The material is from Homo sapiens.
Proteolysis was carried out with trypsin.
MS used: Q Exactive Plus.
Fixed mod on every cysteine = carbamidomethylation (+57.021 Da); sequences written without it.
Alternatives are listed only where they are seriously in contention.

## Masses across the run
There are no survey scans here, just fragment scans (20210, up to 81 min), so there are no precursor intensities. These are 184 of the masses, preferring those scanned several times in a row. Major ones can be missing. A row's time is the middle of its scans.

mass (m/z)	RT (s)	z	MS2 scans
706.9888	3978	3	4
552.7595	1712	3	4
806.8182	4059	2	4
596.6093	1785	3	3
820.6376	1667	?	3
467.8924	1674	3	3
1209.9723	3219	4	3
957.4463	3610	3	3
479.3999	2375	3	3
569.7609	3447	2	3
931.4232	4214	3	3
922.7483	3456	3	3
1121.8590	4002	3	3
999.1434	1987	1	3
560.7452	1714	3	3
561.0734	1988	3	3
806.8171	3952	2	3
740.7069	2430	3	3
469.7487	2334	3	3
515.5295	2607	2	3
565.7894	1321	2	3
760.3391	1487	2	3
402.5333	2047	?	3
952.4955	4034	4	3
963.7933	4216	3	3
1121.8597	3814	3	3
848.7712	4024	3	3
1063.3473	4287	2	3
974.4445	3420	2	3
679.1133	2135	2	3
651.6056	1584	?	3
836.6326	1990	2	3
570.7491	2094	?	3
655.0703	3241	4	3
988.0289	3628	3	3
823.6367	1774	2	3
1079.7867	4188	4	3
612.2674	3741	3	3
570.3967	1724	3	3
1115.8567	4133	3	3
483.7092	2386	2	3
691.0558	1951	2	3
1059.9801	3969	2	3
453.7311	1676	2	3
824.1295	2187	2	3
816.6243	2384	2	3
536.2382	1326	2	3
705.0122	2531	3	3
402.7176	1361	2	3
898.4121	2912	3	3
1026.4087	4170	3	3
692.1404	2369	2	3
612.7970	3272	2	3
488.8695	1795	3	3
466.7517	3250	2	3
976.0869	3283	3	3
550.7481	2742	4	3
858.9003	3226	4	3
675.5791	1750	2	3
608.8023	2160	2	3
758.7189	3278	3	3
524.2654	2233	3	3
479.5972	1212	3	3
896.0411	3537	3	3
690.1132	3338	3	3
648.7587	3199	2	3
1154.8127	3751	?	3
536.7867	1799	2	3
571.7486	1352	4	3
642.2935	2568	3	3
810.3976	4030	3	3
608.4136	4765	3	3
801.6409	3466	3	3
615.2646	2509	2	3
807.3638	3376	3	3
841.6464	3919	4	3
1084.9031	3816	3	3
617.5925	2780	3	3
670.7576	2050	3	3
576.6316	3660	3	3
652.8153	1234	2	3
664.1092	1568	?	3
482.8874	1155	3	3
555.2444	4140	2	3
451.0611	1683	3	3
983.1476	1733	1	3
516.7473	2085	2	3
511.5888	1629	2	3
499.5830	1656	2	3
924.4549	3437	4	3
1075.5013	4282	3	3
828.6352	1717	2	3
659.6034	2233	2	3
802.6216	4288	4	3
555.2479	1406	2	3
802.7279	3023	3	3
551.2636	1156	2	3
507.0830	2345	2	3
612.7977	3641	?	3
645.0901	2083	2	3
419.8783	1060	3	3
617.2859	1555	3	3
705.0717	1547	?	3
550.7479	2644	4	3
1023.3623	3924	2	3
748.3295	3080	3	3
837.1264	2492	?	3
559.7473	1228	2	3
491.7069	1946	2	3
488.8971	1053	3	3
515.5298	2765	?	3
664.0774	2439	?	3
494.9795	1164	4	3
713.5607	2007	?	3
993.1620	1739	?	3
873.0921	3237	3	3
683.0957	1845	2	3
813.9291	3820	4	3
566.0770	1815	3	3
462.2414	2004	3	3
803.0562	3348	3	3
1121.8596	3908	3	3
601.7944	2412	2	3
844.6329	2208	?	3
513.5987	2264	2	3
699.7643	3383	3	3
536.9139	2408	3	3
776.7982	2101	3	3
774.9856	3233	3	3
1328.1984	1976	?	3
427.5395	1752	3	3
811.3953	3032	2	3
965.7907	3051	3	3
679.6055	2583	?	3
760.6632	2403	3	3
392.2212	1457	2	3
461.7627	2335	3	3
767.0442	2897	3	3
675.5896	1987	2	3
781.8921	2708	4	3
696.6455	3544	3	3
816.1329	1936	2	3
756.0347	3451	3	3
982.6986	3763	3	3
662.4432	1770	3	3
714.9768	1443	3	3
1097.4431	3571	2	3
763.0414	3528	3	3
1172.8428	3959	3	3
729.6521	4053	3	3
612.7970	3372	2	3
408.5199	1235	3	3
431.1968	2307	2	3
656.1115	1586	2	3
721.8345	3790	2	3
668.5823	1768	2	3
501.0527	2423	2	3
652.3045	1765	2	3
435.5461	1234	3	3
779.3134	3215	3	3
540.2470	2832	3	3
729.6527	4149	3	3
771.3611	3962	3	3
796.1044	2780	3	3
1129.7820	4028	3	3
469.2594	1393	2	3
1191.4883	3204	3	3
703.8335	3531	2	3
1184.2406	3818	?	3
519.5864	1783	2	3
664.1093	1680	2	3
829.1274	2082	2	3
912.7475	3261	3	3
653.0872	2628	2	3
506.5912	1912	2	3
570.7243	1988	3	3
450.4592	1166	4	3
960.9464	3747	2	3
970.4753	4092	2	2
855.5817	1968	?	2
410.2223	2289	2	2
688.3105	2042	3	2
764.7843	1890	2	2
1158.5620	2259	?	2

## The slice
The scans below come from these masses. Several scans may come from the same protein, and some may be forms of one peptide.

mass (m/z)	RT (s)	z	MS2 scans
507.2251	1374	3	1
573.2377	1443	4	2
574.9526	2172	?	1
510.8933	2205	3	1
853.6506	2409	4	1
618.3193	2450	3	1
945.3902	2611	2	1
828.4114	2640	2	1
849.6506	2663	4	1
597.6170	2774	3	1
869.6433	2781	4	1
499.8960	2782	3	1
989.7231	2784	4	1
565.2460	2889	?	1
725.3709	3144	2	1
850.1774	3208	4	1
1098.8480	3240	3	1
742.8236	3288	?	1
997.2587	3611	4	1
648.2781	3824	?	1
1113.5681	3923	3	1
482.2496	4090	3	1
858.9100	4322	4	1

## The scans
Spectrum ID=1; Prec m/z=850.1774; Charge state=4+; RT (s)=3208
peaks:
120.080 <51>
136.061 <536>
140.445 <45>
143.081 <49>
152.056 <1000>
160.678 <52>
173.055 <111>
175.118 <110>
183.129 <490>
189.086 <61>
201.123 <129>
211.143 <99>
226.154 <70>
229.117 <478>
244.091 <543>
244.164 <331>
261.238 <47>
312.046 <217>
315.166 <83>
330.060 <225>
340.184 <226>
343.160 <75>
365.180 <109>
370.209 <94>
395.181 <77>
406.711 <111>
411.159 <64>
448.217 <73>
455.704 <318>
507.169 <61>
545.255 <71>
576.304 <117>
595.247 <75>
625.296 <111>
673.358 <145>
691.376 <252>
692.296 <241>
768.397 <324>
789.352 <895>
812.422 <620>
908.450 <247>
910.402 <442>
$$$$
Proposed sequence: LDSTQLQQLHNQVLLEQHQLQNPPPSS[Phospho]PK, probability 0.80; or LDSTQLQQLHNQVLLEQHQLQNPPPS[Phospho]SPK, probability 0.05
Interpreted peaks under the best match:
a2	201.123
y2-H2O	226.154
b2	229.117
y2	244.164
internal QLQ	370.209
y7^2	395.181
y3	411.159
b5	545.255
y5	595.247
y7-H3PO4	691.376
y6	692.296
y7	789.352

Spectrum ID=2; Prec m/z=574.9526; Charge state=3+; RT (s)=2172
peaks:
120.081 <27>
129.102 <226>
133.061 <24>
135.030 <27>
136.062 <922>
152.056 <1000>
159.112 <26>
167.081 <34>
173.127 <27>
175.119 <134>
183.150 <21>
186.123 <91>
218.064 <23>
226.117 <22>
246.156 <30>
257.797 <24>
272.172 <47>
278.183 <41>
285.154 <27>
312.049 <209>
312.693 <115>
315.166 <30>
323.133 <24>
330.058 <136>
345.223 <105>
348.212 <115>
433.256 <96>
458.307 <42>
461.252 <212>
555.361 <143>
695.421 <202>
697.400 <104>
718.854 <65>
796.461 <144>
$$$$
Proposed sequence: GKELSDQATAS[Phospho]PIVAR, probability 0.99
Interpreted peaks:
y1	175.119
b2	186.123
y2	246.156
y5^2	278.183
y6-H3PO4^2	312.693
b3	315.166
y3	345.223
y7-H3PO4^2	348.212
y4	458.307
y5	555.361
y7-H3PO4	695.421
y8-H3PO4	796.461

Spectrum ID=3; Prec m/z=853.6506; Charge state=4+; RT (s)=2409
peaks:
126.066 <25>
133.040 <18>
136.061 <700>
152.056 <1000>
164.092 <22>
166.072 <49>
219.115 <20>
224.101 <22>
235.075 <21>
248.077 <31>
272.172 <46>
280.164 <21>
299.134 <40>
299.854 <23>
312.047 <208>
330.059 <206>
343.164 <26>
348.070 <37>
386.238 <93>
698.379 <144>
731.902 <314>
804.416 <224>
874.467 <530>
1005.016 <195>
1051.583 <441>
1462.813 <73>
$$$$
Proposed sequence: ATS[Phospho]PLCTSTASM[Oxidation]VSSSPSTPSNIPQKPSQPAAK, probability 0.30; or ATSPLCTSTAS[Phospho]M[Oxidation]VSSSPSTPSNIPQKPSQPAAK, probability 0.05; or ATSPLCTS[Phospho]TASM[Oxidation]VSSSPSTPSNIPQKPSQPAAK, probability 0.05
Interpreted peaks under the best match:
internal PSN	299.134
y4	386.238
y7	698.379
y14^2	731.902
y17^2	874.467
y20^2	1005.016
y10	1051.583

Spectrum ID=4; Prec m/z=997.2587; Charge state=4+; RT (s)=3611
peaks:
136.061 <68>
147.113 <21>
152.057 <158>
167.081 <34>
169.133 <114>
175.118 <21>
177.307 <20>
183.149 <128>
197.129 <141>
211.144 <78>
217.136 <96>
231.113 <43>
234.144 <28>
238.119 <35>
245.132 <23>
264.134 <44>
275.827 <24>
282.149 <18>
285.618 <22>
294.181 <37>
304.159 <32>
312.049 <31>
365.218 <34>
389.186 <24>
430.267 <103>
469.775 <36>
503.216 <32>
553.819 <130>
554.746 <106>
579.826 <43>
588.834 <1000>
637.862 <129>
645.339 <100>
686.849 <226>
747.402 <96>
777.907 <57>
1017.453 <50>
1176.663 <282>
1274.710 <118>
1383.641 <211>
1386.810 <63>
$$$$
Proposed sequence: MEYGPRPADTPPAPS[Phospho]PPPTPAPVPVPLPPSTPAPVPVSK, probability 0.35; or MEYGPRPADTPPAPSPPPT[Phospho]PAPVPVPLPPSTPAPVPVSK, probability 0.20
Interpreted peaks under the best match:
y1	147.113
internal PV-CO	169.133
internal PL-CO	183.149
internal PV	197.129
internal PL	211.144
y2	234.144
internal PVP	294.181
internal PAPV	365.218
y4	430.267
y12-H2O^2	579.826
y12^2	588.834
b9	1017.453
y12	1176.663
b13	1383.641
y14	1386.810

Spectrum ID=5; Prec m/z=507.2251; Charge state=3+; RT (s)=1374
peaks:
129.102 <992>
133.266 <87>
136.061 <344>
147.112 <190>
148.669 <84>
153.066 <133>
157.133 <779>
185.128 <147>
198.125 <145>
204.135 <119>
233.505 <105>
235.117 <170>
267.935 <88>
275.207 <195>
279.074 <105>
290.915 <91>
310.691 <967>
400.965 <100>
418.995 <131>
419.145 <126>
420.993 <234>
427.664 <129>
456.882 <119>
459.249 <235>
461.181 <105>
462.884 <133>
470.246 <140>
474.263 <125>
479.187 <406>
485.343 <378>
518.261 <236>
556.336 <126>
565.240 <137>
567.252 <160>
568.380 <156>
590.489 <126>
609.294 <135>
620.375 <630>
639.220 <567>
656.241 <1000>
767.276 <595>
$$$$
Proposed sequence: [Gln->pyro-Glu]-QETHCQST[Phospho]PLKK, probability 0.95
Interpreted peaks:
y1-H2O	129.102
y1	147.112
y2	275.207
b7-NH3^2	419.145
b4-H2O	461.181
b4	479.187
y4	485.343
y5-H3PO4	568.380
b5	639.220
b6	767.276

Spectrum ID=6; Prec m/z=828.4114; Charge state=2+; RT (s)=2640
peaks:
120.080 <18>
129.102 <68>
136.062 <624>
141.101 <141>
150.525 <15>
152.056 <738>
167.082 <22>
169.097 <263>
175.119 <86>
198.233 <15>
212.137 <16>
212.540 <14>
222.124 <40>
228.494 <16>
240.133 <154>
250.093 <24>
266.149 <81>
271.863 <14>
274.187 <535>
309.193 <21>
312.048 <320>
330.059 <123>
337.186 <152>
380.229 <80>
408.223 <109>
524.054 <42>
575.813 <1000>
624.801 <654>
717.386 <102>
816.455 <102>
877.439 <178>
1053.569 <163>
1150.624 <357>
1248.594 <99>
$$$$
Proposed sequence: APAPAPPGT[Phospho]VTQVDVR, probability 0.99
Interpreted peaks:
a2	141.101
b2	169.097
y1	175.119
a3	212.137
b3-H2O	222.124
b3	240.133
internal PAP	266.149
y2	274.187
a4	309.193
b4	337.186
a5	380.229
b5	408.223
y11-H3PO4^2	575.813
y11^2	624.801
y6	717.386
y7	816.455
y10-H3PO4	1053.569
y11-H3PO4	1150.624
y11	1248.594

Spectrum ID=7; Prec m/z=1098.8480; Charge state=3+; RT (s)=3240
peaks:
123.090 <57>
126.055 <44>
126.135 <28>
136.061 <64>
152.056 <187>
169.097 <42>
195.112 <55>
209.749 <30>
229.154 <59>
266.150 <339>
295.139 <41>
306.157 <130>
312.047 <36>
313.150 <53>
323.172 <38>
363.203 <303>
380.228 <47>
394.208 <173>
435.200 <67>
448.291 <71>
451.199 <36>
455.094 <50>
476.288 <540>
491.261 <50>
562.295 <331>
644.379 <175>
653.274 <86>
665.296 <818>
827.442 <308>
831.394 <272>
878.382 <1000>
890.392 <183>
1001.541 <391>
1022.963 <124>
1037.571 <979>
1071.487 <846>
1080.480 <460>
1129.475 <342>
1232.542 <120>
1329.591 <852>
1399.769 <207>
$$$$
Proposed sequence: AGPPAPAPPAPIPPPAPSQSS[Phospho]PPEQPQSMEMR, probability 0.60; or AGPPAPAPPAPIPPPAPSQS[Phospho]SPPEQPQSMEMR, probability 0.20; or AGPPAPAPPAPIPPPAPS[Phospho]QSSPPEQPQSMEMR, probability 0.10
Interpreted peaks under the best match:
internal PA	169.097
internal PP	195.112
internal PPA	266.150
internal PSQ-H2O	295.139
y2	306.157
internal PSQ	313.150
b4	323.172
internal PPAP	363.203
b5	394.208
y3	435.200
internal PPAPI	476.288
b6	491.261
b7	562.295
y5	653.274
y11^2	665.296
b10	827.442
y7	878.382
b12	1037.571
y20-H3PO4^2	1080.480
y20^2	1129.475
y10	1232.542
y11	1329.591
b16	1399.769

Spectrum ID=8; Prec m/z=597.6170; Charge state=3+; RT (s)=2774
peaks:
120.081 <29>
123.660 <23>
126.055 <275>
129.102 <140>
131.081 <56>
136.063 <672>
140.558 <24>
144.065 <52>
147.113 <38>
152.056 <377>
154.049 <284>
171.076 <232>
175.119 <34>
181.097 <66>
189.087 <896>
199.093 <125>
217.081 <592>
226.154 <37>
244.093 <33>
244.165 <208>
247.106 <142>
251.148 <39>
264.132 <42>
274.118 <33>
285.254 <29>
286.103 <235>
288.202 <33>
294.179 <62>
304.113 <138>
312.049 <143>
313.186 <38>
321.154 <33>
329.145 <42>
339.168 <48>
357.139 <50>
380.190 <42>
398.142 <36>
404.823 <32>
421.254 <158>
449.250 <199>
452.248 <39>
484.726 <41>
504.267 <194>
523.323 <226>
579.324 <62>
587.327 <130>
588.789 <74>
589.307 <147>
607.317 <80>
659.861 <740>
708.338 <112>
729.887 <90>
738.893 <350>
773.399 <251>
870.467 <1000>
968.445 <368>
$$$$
Proposed sequence: SESAPTLHPYSPLS[Phospho]PK, probability 0.80; or SESAPTLHPYS[Phospho]PLSPK, probability 0.15
Interpreted peaks under the best match:
y1-H2O	129.102
y1	147.113
a2	189.087
b2	217.081
y2-H2O	226.154
y2	244.165
internal LH	251.148
b3-H2O	286.103
b3	304.113
y3-H3PO4	313.186
b4-H2O	357.139
internal PTLH	449.250
y8^2	484.726
y9-H3PO4^2	504.267
y5-H3PO4	523.323
y12-H3PO4^2	659.861
y14-H3PO4^2	738.893
y8-H3PO4	870.467
y8	968.445

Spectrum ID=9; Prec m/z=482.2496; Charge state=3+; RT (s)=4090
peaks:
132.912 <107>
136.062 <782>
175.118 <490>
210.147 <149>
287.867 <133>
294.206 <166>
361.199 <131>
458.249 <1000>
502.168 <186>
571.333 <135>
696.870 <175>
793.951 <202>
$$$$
Proposed sequence: PAS[Phospho]PSLQLLPWR, probability 0.80; or PASPS[Phospho]LQLLPWR, probability 0.05
Interpreted peaks under the best match:
y1	175.118
y2	361.199
y3	458.249
b5-H2O	502.168
y4	571.333

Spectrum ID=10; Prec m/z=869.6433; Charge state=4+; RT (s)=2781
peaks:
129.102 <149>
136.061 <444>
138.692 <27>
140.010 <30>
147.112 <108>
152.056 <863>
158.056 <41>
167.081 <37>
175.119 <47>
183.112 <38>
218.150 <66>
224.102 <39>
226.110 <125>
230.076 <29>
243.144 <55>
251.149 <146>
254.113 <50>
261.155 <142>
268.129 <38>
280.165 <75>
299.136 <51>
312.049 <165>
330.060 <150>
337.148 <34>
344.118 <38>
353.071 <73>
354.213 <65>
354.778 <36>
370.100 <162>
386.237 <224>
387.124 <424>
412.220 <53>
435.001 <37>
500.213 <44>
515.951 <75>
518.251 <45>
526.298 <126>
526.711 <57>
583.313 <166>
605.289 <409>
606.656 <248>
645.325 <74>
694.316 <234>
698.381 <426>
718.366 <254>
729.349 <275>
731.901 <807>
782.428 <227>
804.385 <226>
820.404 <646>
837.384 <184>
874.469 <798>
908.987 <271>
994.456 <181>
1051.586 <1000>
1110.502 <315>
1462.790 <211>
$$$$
Proposed sequence: ATS[Phospho]PLCTSTASMVSSS[Phospho]PSTPSNIPQKPSQPAAK, probability 0.40; or AT[Phospho]SPLCTSTASMVSSS[Phospho]PSTPSNIPQKPSQPAAK, probability 0.05; or ATSPLCTS[Phospho]TASMVSSS[Phospho]PSTPSNIPQKPSQPAAK, probability 0.05
Interpreted peaks under the best match:
y1-H2O	129.102
y1	147.112
y2	218.150
internal PSN	299.136
internal PQK	354.213
y4	386.237
internal PSNI	412.220
y10^2	526.298
y17^3	583.313
y7	698.381
y14^2	731.901
y15^2	782.428
y17^2	874.469
y18-H3PO4^2	908.987
y10	1051.586
y14	1462.790

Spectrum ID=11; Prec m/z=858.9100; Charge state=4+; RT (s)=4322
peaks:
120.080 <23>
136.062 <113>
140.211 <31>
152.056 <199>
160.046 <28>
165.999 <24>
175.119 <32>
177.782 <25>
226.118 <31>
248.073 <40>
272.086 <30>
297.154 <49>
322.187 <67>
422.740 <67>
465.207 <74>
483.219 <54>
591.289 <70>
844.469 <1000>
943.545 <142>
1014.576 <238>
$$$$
Proposed sequence: SCS[Phospho]PSPVSPQVQPQAADTISDSVAVPASLLGMR, probability 0.20; or SCSPS[Phospho]PVSPQVQPQAADTISDSVAVPASLLGMR, probability 0.15; or SCSPSPVS[Phospho]PQVQPQAADTISDSVAVPASLLGMR, probability 0.15
Interpreted peaks under the best match:
y1	175.119
internal PQ	226.118
b2	248.073
internal PQA	297.154
y8^2	422.740
internal PQAAD	483.219
y8	844.469
y9	943.545
y10	1014.576

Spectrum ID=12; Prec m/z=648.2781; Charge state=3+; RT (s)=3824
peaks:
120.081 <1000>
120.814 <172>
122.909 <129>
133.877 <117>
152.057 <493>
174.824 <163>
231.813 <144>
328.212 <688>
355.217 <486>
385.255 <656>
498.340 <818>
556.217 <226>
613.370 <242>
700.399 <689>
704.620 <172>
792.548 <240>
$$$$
Proposed sequence: WS[Phospho]GNEPTDEFSDLPLR, probability 0.85; or WSGNEPT[Phospho]DEFSDLPLR, probability 0.05
Interpreted peaks under the best match:
immonium F	120.081
y3	385.255
y4	498.340
b5-H3PO4	556.217
y5	613.370
y6	700.399

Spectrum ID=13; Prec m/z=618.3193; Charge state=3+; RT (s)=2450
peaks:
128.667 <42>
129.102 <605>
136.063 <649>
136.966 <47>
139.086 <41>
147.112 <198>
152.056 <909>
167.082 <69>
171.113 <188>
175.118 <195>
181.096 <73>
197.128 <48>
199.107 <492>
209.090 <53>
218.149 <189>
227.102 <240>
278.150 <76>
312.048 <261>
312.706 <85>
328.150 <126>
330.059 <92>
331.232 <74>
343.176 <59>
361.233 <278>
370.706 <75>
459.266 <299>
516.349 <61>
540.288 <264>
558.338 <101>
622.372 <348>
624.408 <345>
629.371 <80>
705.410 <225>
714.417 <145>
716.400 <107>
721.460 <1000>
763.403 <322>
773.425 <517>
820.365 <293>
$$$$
Proposed sequence: TPEPSS[Phospho]PVKEPPPVLAK, probability 0.95
Interpreted peaks:
y1-H2O	129.102
y1	147.112
a2	171.113
b2-H2O	181.096
internal PV	197.128
b2	199.107
internal PE-H2O	209.090
y2	218.149
internal PE	227.102
y6^2	312.706
b3	328.150
y3	331.232
y7^2	361.233
y12-H3PO4^2	622.372
y6	624.408
y14-H3PO4^2	714.417
y7	721.460
y14^2	763.403

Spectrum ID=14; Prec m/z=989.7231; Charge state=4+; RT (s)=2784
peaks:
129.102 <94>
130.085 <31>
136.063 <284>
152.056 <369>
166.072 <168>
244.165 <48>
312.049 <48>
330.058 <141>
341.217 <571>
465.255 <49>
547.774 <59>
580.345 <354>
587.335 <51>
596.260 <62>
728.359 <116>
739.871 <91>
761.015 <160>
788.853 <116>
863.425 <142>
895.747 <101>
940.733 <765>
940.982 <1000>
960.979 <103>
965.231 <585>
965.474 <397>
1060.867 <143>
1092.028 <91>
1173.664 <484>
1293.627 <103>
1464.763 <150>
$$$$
Proposed sequence: LS[Phospho]RGSIDREDGS[Phospho]LQGPIGN[Deamidated]QHIYQPVGKPDPAAPPK, probability 0.25; or LS[Phospho]RGS[Phospho]IDREDGSLQGPIGNQHIYQPVGKPDPAAPPK at M+1, probability 0.10; or LS[Phospho]RGSIDREDGS[Phospho]LQGPIGNQ[Deamidated]HIYQPVGKPDPAAPPK, probability 0.05
Interpreted peaks under the best match:
y1-H2O	129.102
y1-NH3	130.085
y2	244.165
y3	341.217
y6	580.345
y12^2	587.335
b10-H2O^2	596.260
b14-H3PO4^2	788.853
prec-H3PO4^4	965.231
prec-H3PO4^4 13C	965.474
y12	1173.664

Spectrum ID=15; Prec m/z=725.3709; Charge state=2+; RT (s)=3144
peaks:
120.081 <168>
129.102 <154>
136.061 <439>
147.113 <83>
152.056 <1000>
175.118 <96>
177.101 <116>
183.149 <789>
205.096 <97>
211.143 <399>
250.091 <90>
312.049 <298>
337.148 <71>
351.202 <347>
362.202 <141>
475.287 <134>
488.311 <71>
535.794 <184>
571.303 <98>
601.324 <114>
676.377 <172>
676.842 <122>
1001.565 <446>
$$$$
Proposed sequence: PLAS[Phospho]PTNTLLGSAK, probability 0.99
Interpreted peaks:
y1-H2O	129.102
y1	147.113
a2	183.149
b2	211.143
b4-H3PO4	351.202
y4	362.202
y5	475.287
y11-H3PO4^2	535.794
y12-H3PO4^2	571.303
prec-H3PO4^2	676.377
y13^2	676.842
y10	1001.565

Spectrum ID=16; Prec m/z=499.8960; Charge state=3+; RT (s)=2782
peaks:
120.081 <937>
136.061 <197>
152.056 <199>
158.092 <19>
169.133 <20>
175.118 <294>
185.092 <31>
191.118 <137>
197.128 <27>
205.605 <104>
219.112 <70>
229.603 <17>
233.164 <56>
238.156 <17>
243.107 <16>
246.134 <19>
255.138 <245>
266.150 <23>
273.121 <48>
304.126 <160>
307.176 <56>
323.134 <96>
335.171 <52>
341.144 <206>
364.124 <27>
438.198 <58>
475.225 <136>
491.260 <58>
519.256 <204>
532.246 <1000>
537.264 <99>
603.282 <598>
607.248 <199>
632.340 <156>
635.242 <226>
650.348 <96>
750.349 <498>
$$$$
Proposed sequence: PSSS[Phospho]PVIFAGGQDR, probability 0.65; or PSS[Phospho]SPVIFAGGQDR, probability 0.30
Interpreted peaks under the best match:
immonium F	120.081
y1-NH3	158.092
internal PV-CO	169.133
y1	175.118
b2	185.092
internal FA-CO	191.118
internal PV	197.128
internal FA	219.112
y4-NH3^2	229.603
internal GGQ	243.107
y2-NH3	273.121
b4-H3PO4	341.144
internal S[Phospho]PV	364.124
b5-H3PO4	438.198
y4	475.225
y5	532.246
b6-H3PO4	537.264
y6	603.282
a6	607.248
b6	635.242
b7-H3PO4	650.348
y7	750.349

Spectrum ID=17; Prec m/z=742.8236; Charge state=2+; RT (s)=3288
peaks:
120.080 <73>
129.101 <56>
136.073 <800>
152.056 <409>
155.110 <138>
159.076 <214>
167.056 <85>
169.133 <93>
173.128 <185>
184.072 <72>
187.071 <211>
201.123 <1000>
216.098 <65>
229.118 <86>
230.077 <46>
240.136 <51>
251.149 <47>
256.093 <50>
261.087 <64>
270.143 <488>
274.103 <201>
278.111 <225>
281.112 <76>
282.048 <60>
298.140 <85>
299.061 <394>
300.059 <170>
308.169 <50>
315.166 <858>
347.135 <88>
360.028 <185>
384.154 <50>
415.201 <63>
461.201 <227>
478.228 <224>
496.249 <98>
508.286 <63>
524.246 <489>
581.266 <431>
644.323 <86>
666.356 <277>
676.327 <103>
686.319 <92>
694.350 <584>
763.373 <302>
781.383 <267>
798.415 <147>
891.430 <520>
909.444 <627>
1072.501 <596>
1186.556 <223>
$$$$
Proposed sequence: DASLHGLSQYNS[Phospho]L, probability 0.99
Interpreted peaks:
immonium Y	136.073
a2	159.076
b2	187.071
y2-H3PO4	201.123
internal SQ	216.098
internal LH	251.149
b3-H2O	256.093
b3	274.103
internal YN	278.111
internal NS[Phospho]	282.048
internal LHG	308.169
y3-H3PO4	315.166
y4-H3PO4	478.228
a5	496.249
b5	524.246
b6	581.266
a7	666.356
b7	694.350
b8-H2O	763.373
b8	781.383
b9-H2O	891.430
b9	909.444
b10	1072.501
b11	1186.556

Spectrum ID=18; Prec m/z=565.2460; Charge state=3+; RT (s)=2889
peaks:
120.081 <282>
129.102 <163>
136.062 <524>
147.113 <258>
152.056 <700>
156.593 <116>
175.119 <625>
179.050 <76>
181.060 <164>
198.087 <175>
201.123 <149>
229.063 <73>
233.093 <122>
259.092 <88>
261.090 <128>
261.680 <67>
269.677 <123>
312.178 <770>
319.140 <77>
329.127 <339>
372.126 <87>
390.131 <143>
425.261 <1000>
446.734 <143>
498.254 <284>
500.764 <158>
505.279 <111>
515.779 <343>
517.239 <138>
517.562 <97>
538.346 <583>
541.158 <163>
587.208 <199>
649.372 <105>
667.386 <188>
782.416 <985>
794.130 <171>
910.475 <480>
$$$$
Proposed sequence: S[Phospho]QMEEVQDELIHR, probability 0.99
Interpreted peaks:
y2^2	156.593
y1	175.119
b2-H3PO4	198.087
internal ME-CO	233.093
internal EE	259.092
internal ME	261.090
y4^2	269.677
y2	312.178
b3-H3PO4	329.127
internal MEE-H2O	372.126
internal MEE	390.131
y3	425.261
y7-H2O^2	446.734
y8^2	505.279
y4	538.346
b5-H3PO4	587.208
y5-H2O	649.372
y5	667.386
y6	782.416
y7	910.475

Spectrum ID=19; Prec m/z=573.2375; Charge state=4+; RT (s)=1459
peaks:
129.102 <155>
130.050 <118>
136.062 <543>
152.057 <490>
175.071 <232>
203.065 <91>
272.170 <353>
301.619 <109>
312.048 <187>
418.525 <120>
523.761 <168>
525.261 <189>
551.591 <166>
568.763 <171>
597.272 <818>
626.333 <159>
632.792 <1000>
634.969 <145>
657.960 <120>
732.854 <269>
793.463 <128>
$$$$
Proposed sequence: DSS[Phospho]TMSHTVAGGGSGDHSHQVR, probability 0.40; or DSST[Phospho]MSHTVAGGGSGDHSHQVR, probability 0.20; or DSSTMS[Phospho]HTVAGGGSGDHSHQVR, probability 0.20; or DS[Phospho]STMSHTVAGGGSGDHSHQVR, probability 0.05
Interpreted peaks under the best match:
a2	175.071
b2	203.065
y11^2	568.763
y12^2	597.272
y5	626.333
y13^2	632.792
y15^2	732.854

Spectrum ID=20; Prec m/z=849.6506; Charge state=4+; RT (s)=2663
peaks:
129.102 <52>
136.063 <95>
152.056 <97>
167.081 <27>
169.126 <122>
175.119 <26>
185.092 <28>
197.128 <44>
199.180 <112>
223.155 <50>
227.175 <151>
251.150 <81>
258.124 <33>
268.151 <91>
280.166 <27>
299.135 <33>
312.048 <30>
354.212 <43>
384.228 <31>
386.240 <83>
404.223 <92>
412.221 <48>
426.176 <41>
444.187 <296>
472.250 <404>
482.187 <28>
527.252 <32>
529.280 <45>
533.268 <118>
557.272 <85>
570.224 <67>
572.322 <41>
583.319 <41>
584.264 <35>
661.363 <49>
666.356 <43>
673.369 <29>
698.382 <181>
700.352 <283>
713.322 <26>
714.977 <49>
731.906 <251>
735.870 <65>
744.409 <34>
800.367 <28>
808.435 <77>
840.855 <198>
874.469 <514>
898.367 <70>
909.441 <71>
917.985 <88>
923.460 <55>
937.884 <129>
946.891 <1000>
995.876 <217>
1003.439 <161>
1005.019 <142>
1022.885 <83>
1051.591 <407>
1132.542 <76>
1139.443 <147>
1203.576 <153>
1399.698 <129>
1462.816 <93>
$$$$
Proposed sequence: ATS[Phospho]PLCTSTASMVSSSPSTPSNIPQKPSQPAAK, probability 0.45; or ATSPLCTSTAS[Phospho]MVSSSPSTPSNIPQKPSQPAAK, probability 0.15; or ATSPLCTS[Phospho]TASMVSSSPSTPSNIPQKPSQPAAK, probability 0.05; or AT[Phospho]SPLCTSTASMVSSSPSTPSNIPQKPSQPAAK, probability 0.05
Interpreted peaks under the best match:
y1-H2O	129.102
internal PSN	299.135
internal PQK	354.212
y4	386.240
internal PSNI	412.221
y17^3	583.319
internal PSTPSN	584.264
internal PQKPSQ	666.356
y7	698.382
b7-H3PO4	713.322
y14^2	731.906
b8-H3PO4	800.367
y17^2	874.469
y18^2	917.985
y20^2	1005.019
y10	1051.591
prec^3	1132.542
b11-H2O	1139.443
y14	1462.816

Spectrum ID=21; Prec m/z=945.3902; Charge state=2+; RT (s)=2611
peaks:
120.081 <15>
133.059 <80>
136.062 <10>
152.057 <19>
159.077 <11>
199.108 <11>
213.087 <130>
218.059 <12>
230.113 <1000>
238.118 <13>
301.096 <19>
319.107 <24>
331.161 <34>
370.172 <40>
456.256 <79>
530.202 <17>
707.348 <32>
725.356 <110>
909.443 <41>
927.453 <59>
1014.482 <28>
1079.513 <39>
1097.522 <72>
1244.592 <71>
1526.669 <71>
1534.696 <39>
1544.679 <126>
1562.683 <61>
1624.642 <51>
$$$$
Proposed sequence: EGLRPGDTTST[Phospho]FCGTPN, probability 0.80; or EGLRPGDTTSTFCGT[Phospho]PN, probability 0.10; or EGLRPGDTTS[Phospho]TFCGTPN, probability 0.05
Interpreted peaks under the best match:
immonium F	120.081
y1	133.059
a2	159.077
internal TP	199.108
y2-NH3	213.087
internal CG	218.059
y2	230.113
internal CGT-H2O	301.096
internal CGT	319.107
y3	331.161
y4-H2O	370.172
b4	456.256
y5-H2O	530.202
b7-H2O	707.348
b7	725.356
b9-H2O	909.443
b9	927.453
b10	1014.482
b11-H3PO4	1097.522
b12-H3PO4	1244.592
b15-H3PO4	1562.683

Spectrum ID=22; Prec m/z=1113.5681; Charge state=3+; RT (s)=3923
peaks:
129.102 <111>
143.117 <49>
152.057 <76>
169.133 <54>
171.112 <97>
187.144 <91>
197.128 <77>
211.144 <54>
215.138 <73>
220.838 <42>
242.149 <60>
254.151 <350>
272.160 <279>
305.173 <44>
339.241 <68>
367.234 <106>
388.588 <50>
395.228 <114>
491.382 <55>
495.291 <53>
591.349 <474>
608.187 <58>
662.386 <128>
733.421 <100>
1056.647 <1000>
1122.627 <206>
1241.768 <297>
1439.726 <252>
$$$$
Proposed sequence: VATIQQCQS[Phospho]PTNYLQGLDGKPIIAAPVFTK, probability 0.65; or VATIQQCQSPTNY[Phospho]LQGLDGKPIIAAPVFTK, probability 0.15; or VATIQQCQSPT[Phospho]NYLQGLDGKPIIAAPVFTK, probability 0.10
Interpreted peaks under the best match:
y1-H2O	129.102
a2	143.117
internal PV-CO	169.133
b2	171.112
internal TI-CO	187.144
internal PV	197.128
internal PI	211.144
internal TI	215.138
internal IQ	242.149
b3-H2O	254.151
b3	272.160
internal KPI	339.241
b4-H2O	367.234
y3	395.228
b5-H2O	495.291
y5	591.349
y6	662.386
y7	733.421
y10	1056.647
y12	1241.768

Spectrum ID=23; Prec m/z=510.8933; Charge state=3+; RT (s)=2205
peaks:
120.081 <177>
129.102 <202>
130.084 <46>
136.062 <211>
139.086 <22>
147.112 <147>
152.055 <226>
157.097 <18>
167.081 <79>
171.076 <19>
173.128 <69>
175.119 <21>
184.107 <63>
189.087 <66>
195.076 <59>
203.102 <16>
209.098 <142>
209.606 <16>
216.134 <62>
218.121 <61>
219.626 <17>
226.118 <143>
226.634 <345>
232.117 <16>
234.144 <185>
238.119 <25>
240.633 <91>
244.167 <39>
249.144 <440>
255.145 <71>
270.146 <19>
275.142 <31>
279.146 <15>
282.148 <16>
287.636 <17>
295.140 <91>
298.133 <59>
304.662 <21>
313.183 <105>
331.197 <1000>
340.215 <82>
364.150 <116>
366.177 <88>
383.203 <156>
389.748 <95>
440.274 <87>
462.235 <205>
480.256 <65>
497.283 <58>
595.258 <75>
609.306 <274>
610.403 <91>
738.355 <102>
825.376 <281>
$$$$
Proposed sequence: NKAS[Phospho]PQSEFMPSK, probability 0.99
Interpreted peaks:
immonium F	120.081
y1-H2O	129.102
y1-NH3	130.084
y1	147.112
y3-H2O^2	157.097
y2-H2O	216.134
b2-NH3	226.118
y2	234.144
b5-H3PO4^2	240.633
b6-H3PO4^2	304.662
y3-H2O	313.183
y3	331.197
internal SEF	364.150
b4-H3PO4	383.203
y4	462.235
b5-H3PO4	480.256
y5	609.306
y6	738.355
y7	825.376

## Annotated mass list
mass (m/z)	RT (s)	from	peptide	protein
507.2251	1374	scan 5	[Gln->pyro-Glu]-QETHCQST[Phospho]PLKK	ANLN
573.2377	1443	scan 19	DSS[Phospho]TMSHTVAGGGSGDHSHQVR (site uncertain)	PRKCI
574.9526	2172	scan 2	GKELSDQATAS[Phospho]PIVAR	WDR44
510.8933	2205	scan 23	NKAS[Phospho]PQSEFMPSK	ANLN
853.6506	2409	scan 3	ATS[Phospho]PLCTSTASM[Oxidation]VSSSPSTPSNIPQKPSQPAAK (only a guess)	CLIP1, if the peptide is right
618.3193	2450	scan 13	TPEPSS[Phospho]PVKEPPPVLAK	MYPN
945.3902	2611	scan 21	EGLRPGDTTST[Phospho]FCGTPN (site uncertain)	PRKCI
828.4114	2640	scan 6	APAPAPPGT[Phospho]VTQVDVR	EPS8
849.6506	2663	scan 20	ATS[Phospho]PLCTSTASMVSSSPSTPSNIPQKPSQPAAK (only a guess)	CLIP1, if the peptide is right
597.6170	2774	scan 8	SESAPTLHPYSPLS[Phospho]PK (site uncertain)	PPP1R13L
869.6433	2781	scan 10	ATS[Phospho]PLCTSTASMVSSS[Phospho]PSTPSNIPQKPSQPAAK (only a guess)	CLIP1, if the peptide is right
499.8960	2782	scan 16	PSSS[Phospho]PVIFAGGQDR (site uncertain)	PCBP2
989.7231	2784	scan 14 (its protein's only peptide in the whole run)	LS[Phospho]RGSIDREDGS[Phospho]LQGPIGN[Deamidated]QHIYQPVGKPDPAAPPK (only a guess)	PTK2, if the peptide is right (rests on one peptide)
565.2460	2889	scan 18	S[Phospho]QMEEVQDELIHR	EPS8
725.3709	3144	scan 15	PLAS[Phospho]PTNTLLGSAK	NUFIP2
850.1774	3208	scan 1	LDSTQLQQLHNQVLLEQHQLQNPPPSS[Phospho]PK (site uncertain)	MYPN
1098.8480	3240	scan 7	AGPPAPAPPAPIPPPAPSQSS[Phospho]PPEQPQSMEMR (site uncertain)	PPP1R13L
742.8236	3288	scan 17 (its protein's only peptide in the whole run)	DASLHGLSQYNS[Phospho]L	MTCL1 (rests on one peptide)
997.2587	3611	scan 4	MEYGPRPADTPPAPS[Phospho]PPPTPAPVPVPLPPSTPAPVPVSK (only a guess)	EPS8, if the peptide is right
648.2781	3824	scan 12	WS[Phospho]GNEPTDEFSDLPLR (site uncertain)	LRCH3
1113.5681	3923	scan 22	VATIQQCQS[Phospho]PTNYLQGLDGKPIIAAPVFTK (site uncertain)	MYPN
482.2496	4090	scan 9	PAS[Phospho]PSLQLLPWR (site uncertain)	PPP1R13L
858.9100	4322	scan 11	SCS[Phospho]PSPVSPQVQPQAADTISDSVAVPASLLGMR (only a guess)	ANLN, if the peptide is right

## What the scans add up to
- Scans 1, 13 and 22: 3 peptides of Myopalladin (MYPN, Q86TC9). These scans cover residues 410-439, 639-655 and 658-686 of its 1320 residues.
- Scans 5 and 23: 2 peptides of Anillin (ANLN, Q9NQW6). These scans cover residues 465-476 and 789-801 of its 1124 residues. Scan 11 may belong here too.
- Scans 6 and 18: 2 peptides of Epidermal growth factor receptor kinase substrate 8 (EPS8, Q12929). These scans cover residues 215-230 and 685-697 of its 822 residues. Scan 4 may belong here too.
- Scans 7, 8 and 9: 3 peptides of RelA-associated inhibitor (PPP1R13L, Q8WUF5). These scans cover residues 100-115, 278-289 and 577-608 of its 828 residues.
- Scans 19 and 21: 2 peptides of Protein kinase C iota type (PRKCI, P41743). These scans cover residues 6-27 and 402-418 of its 596 residues.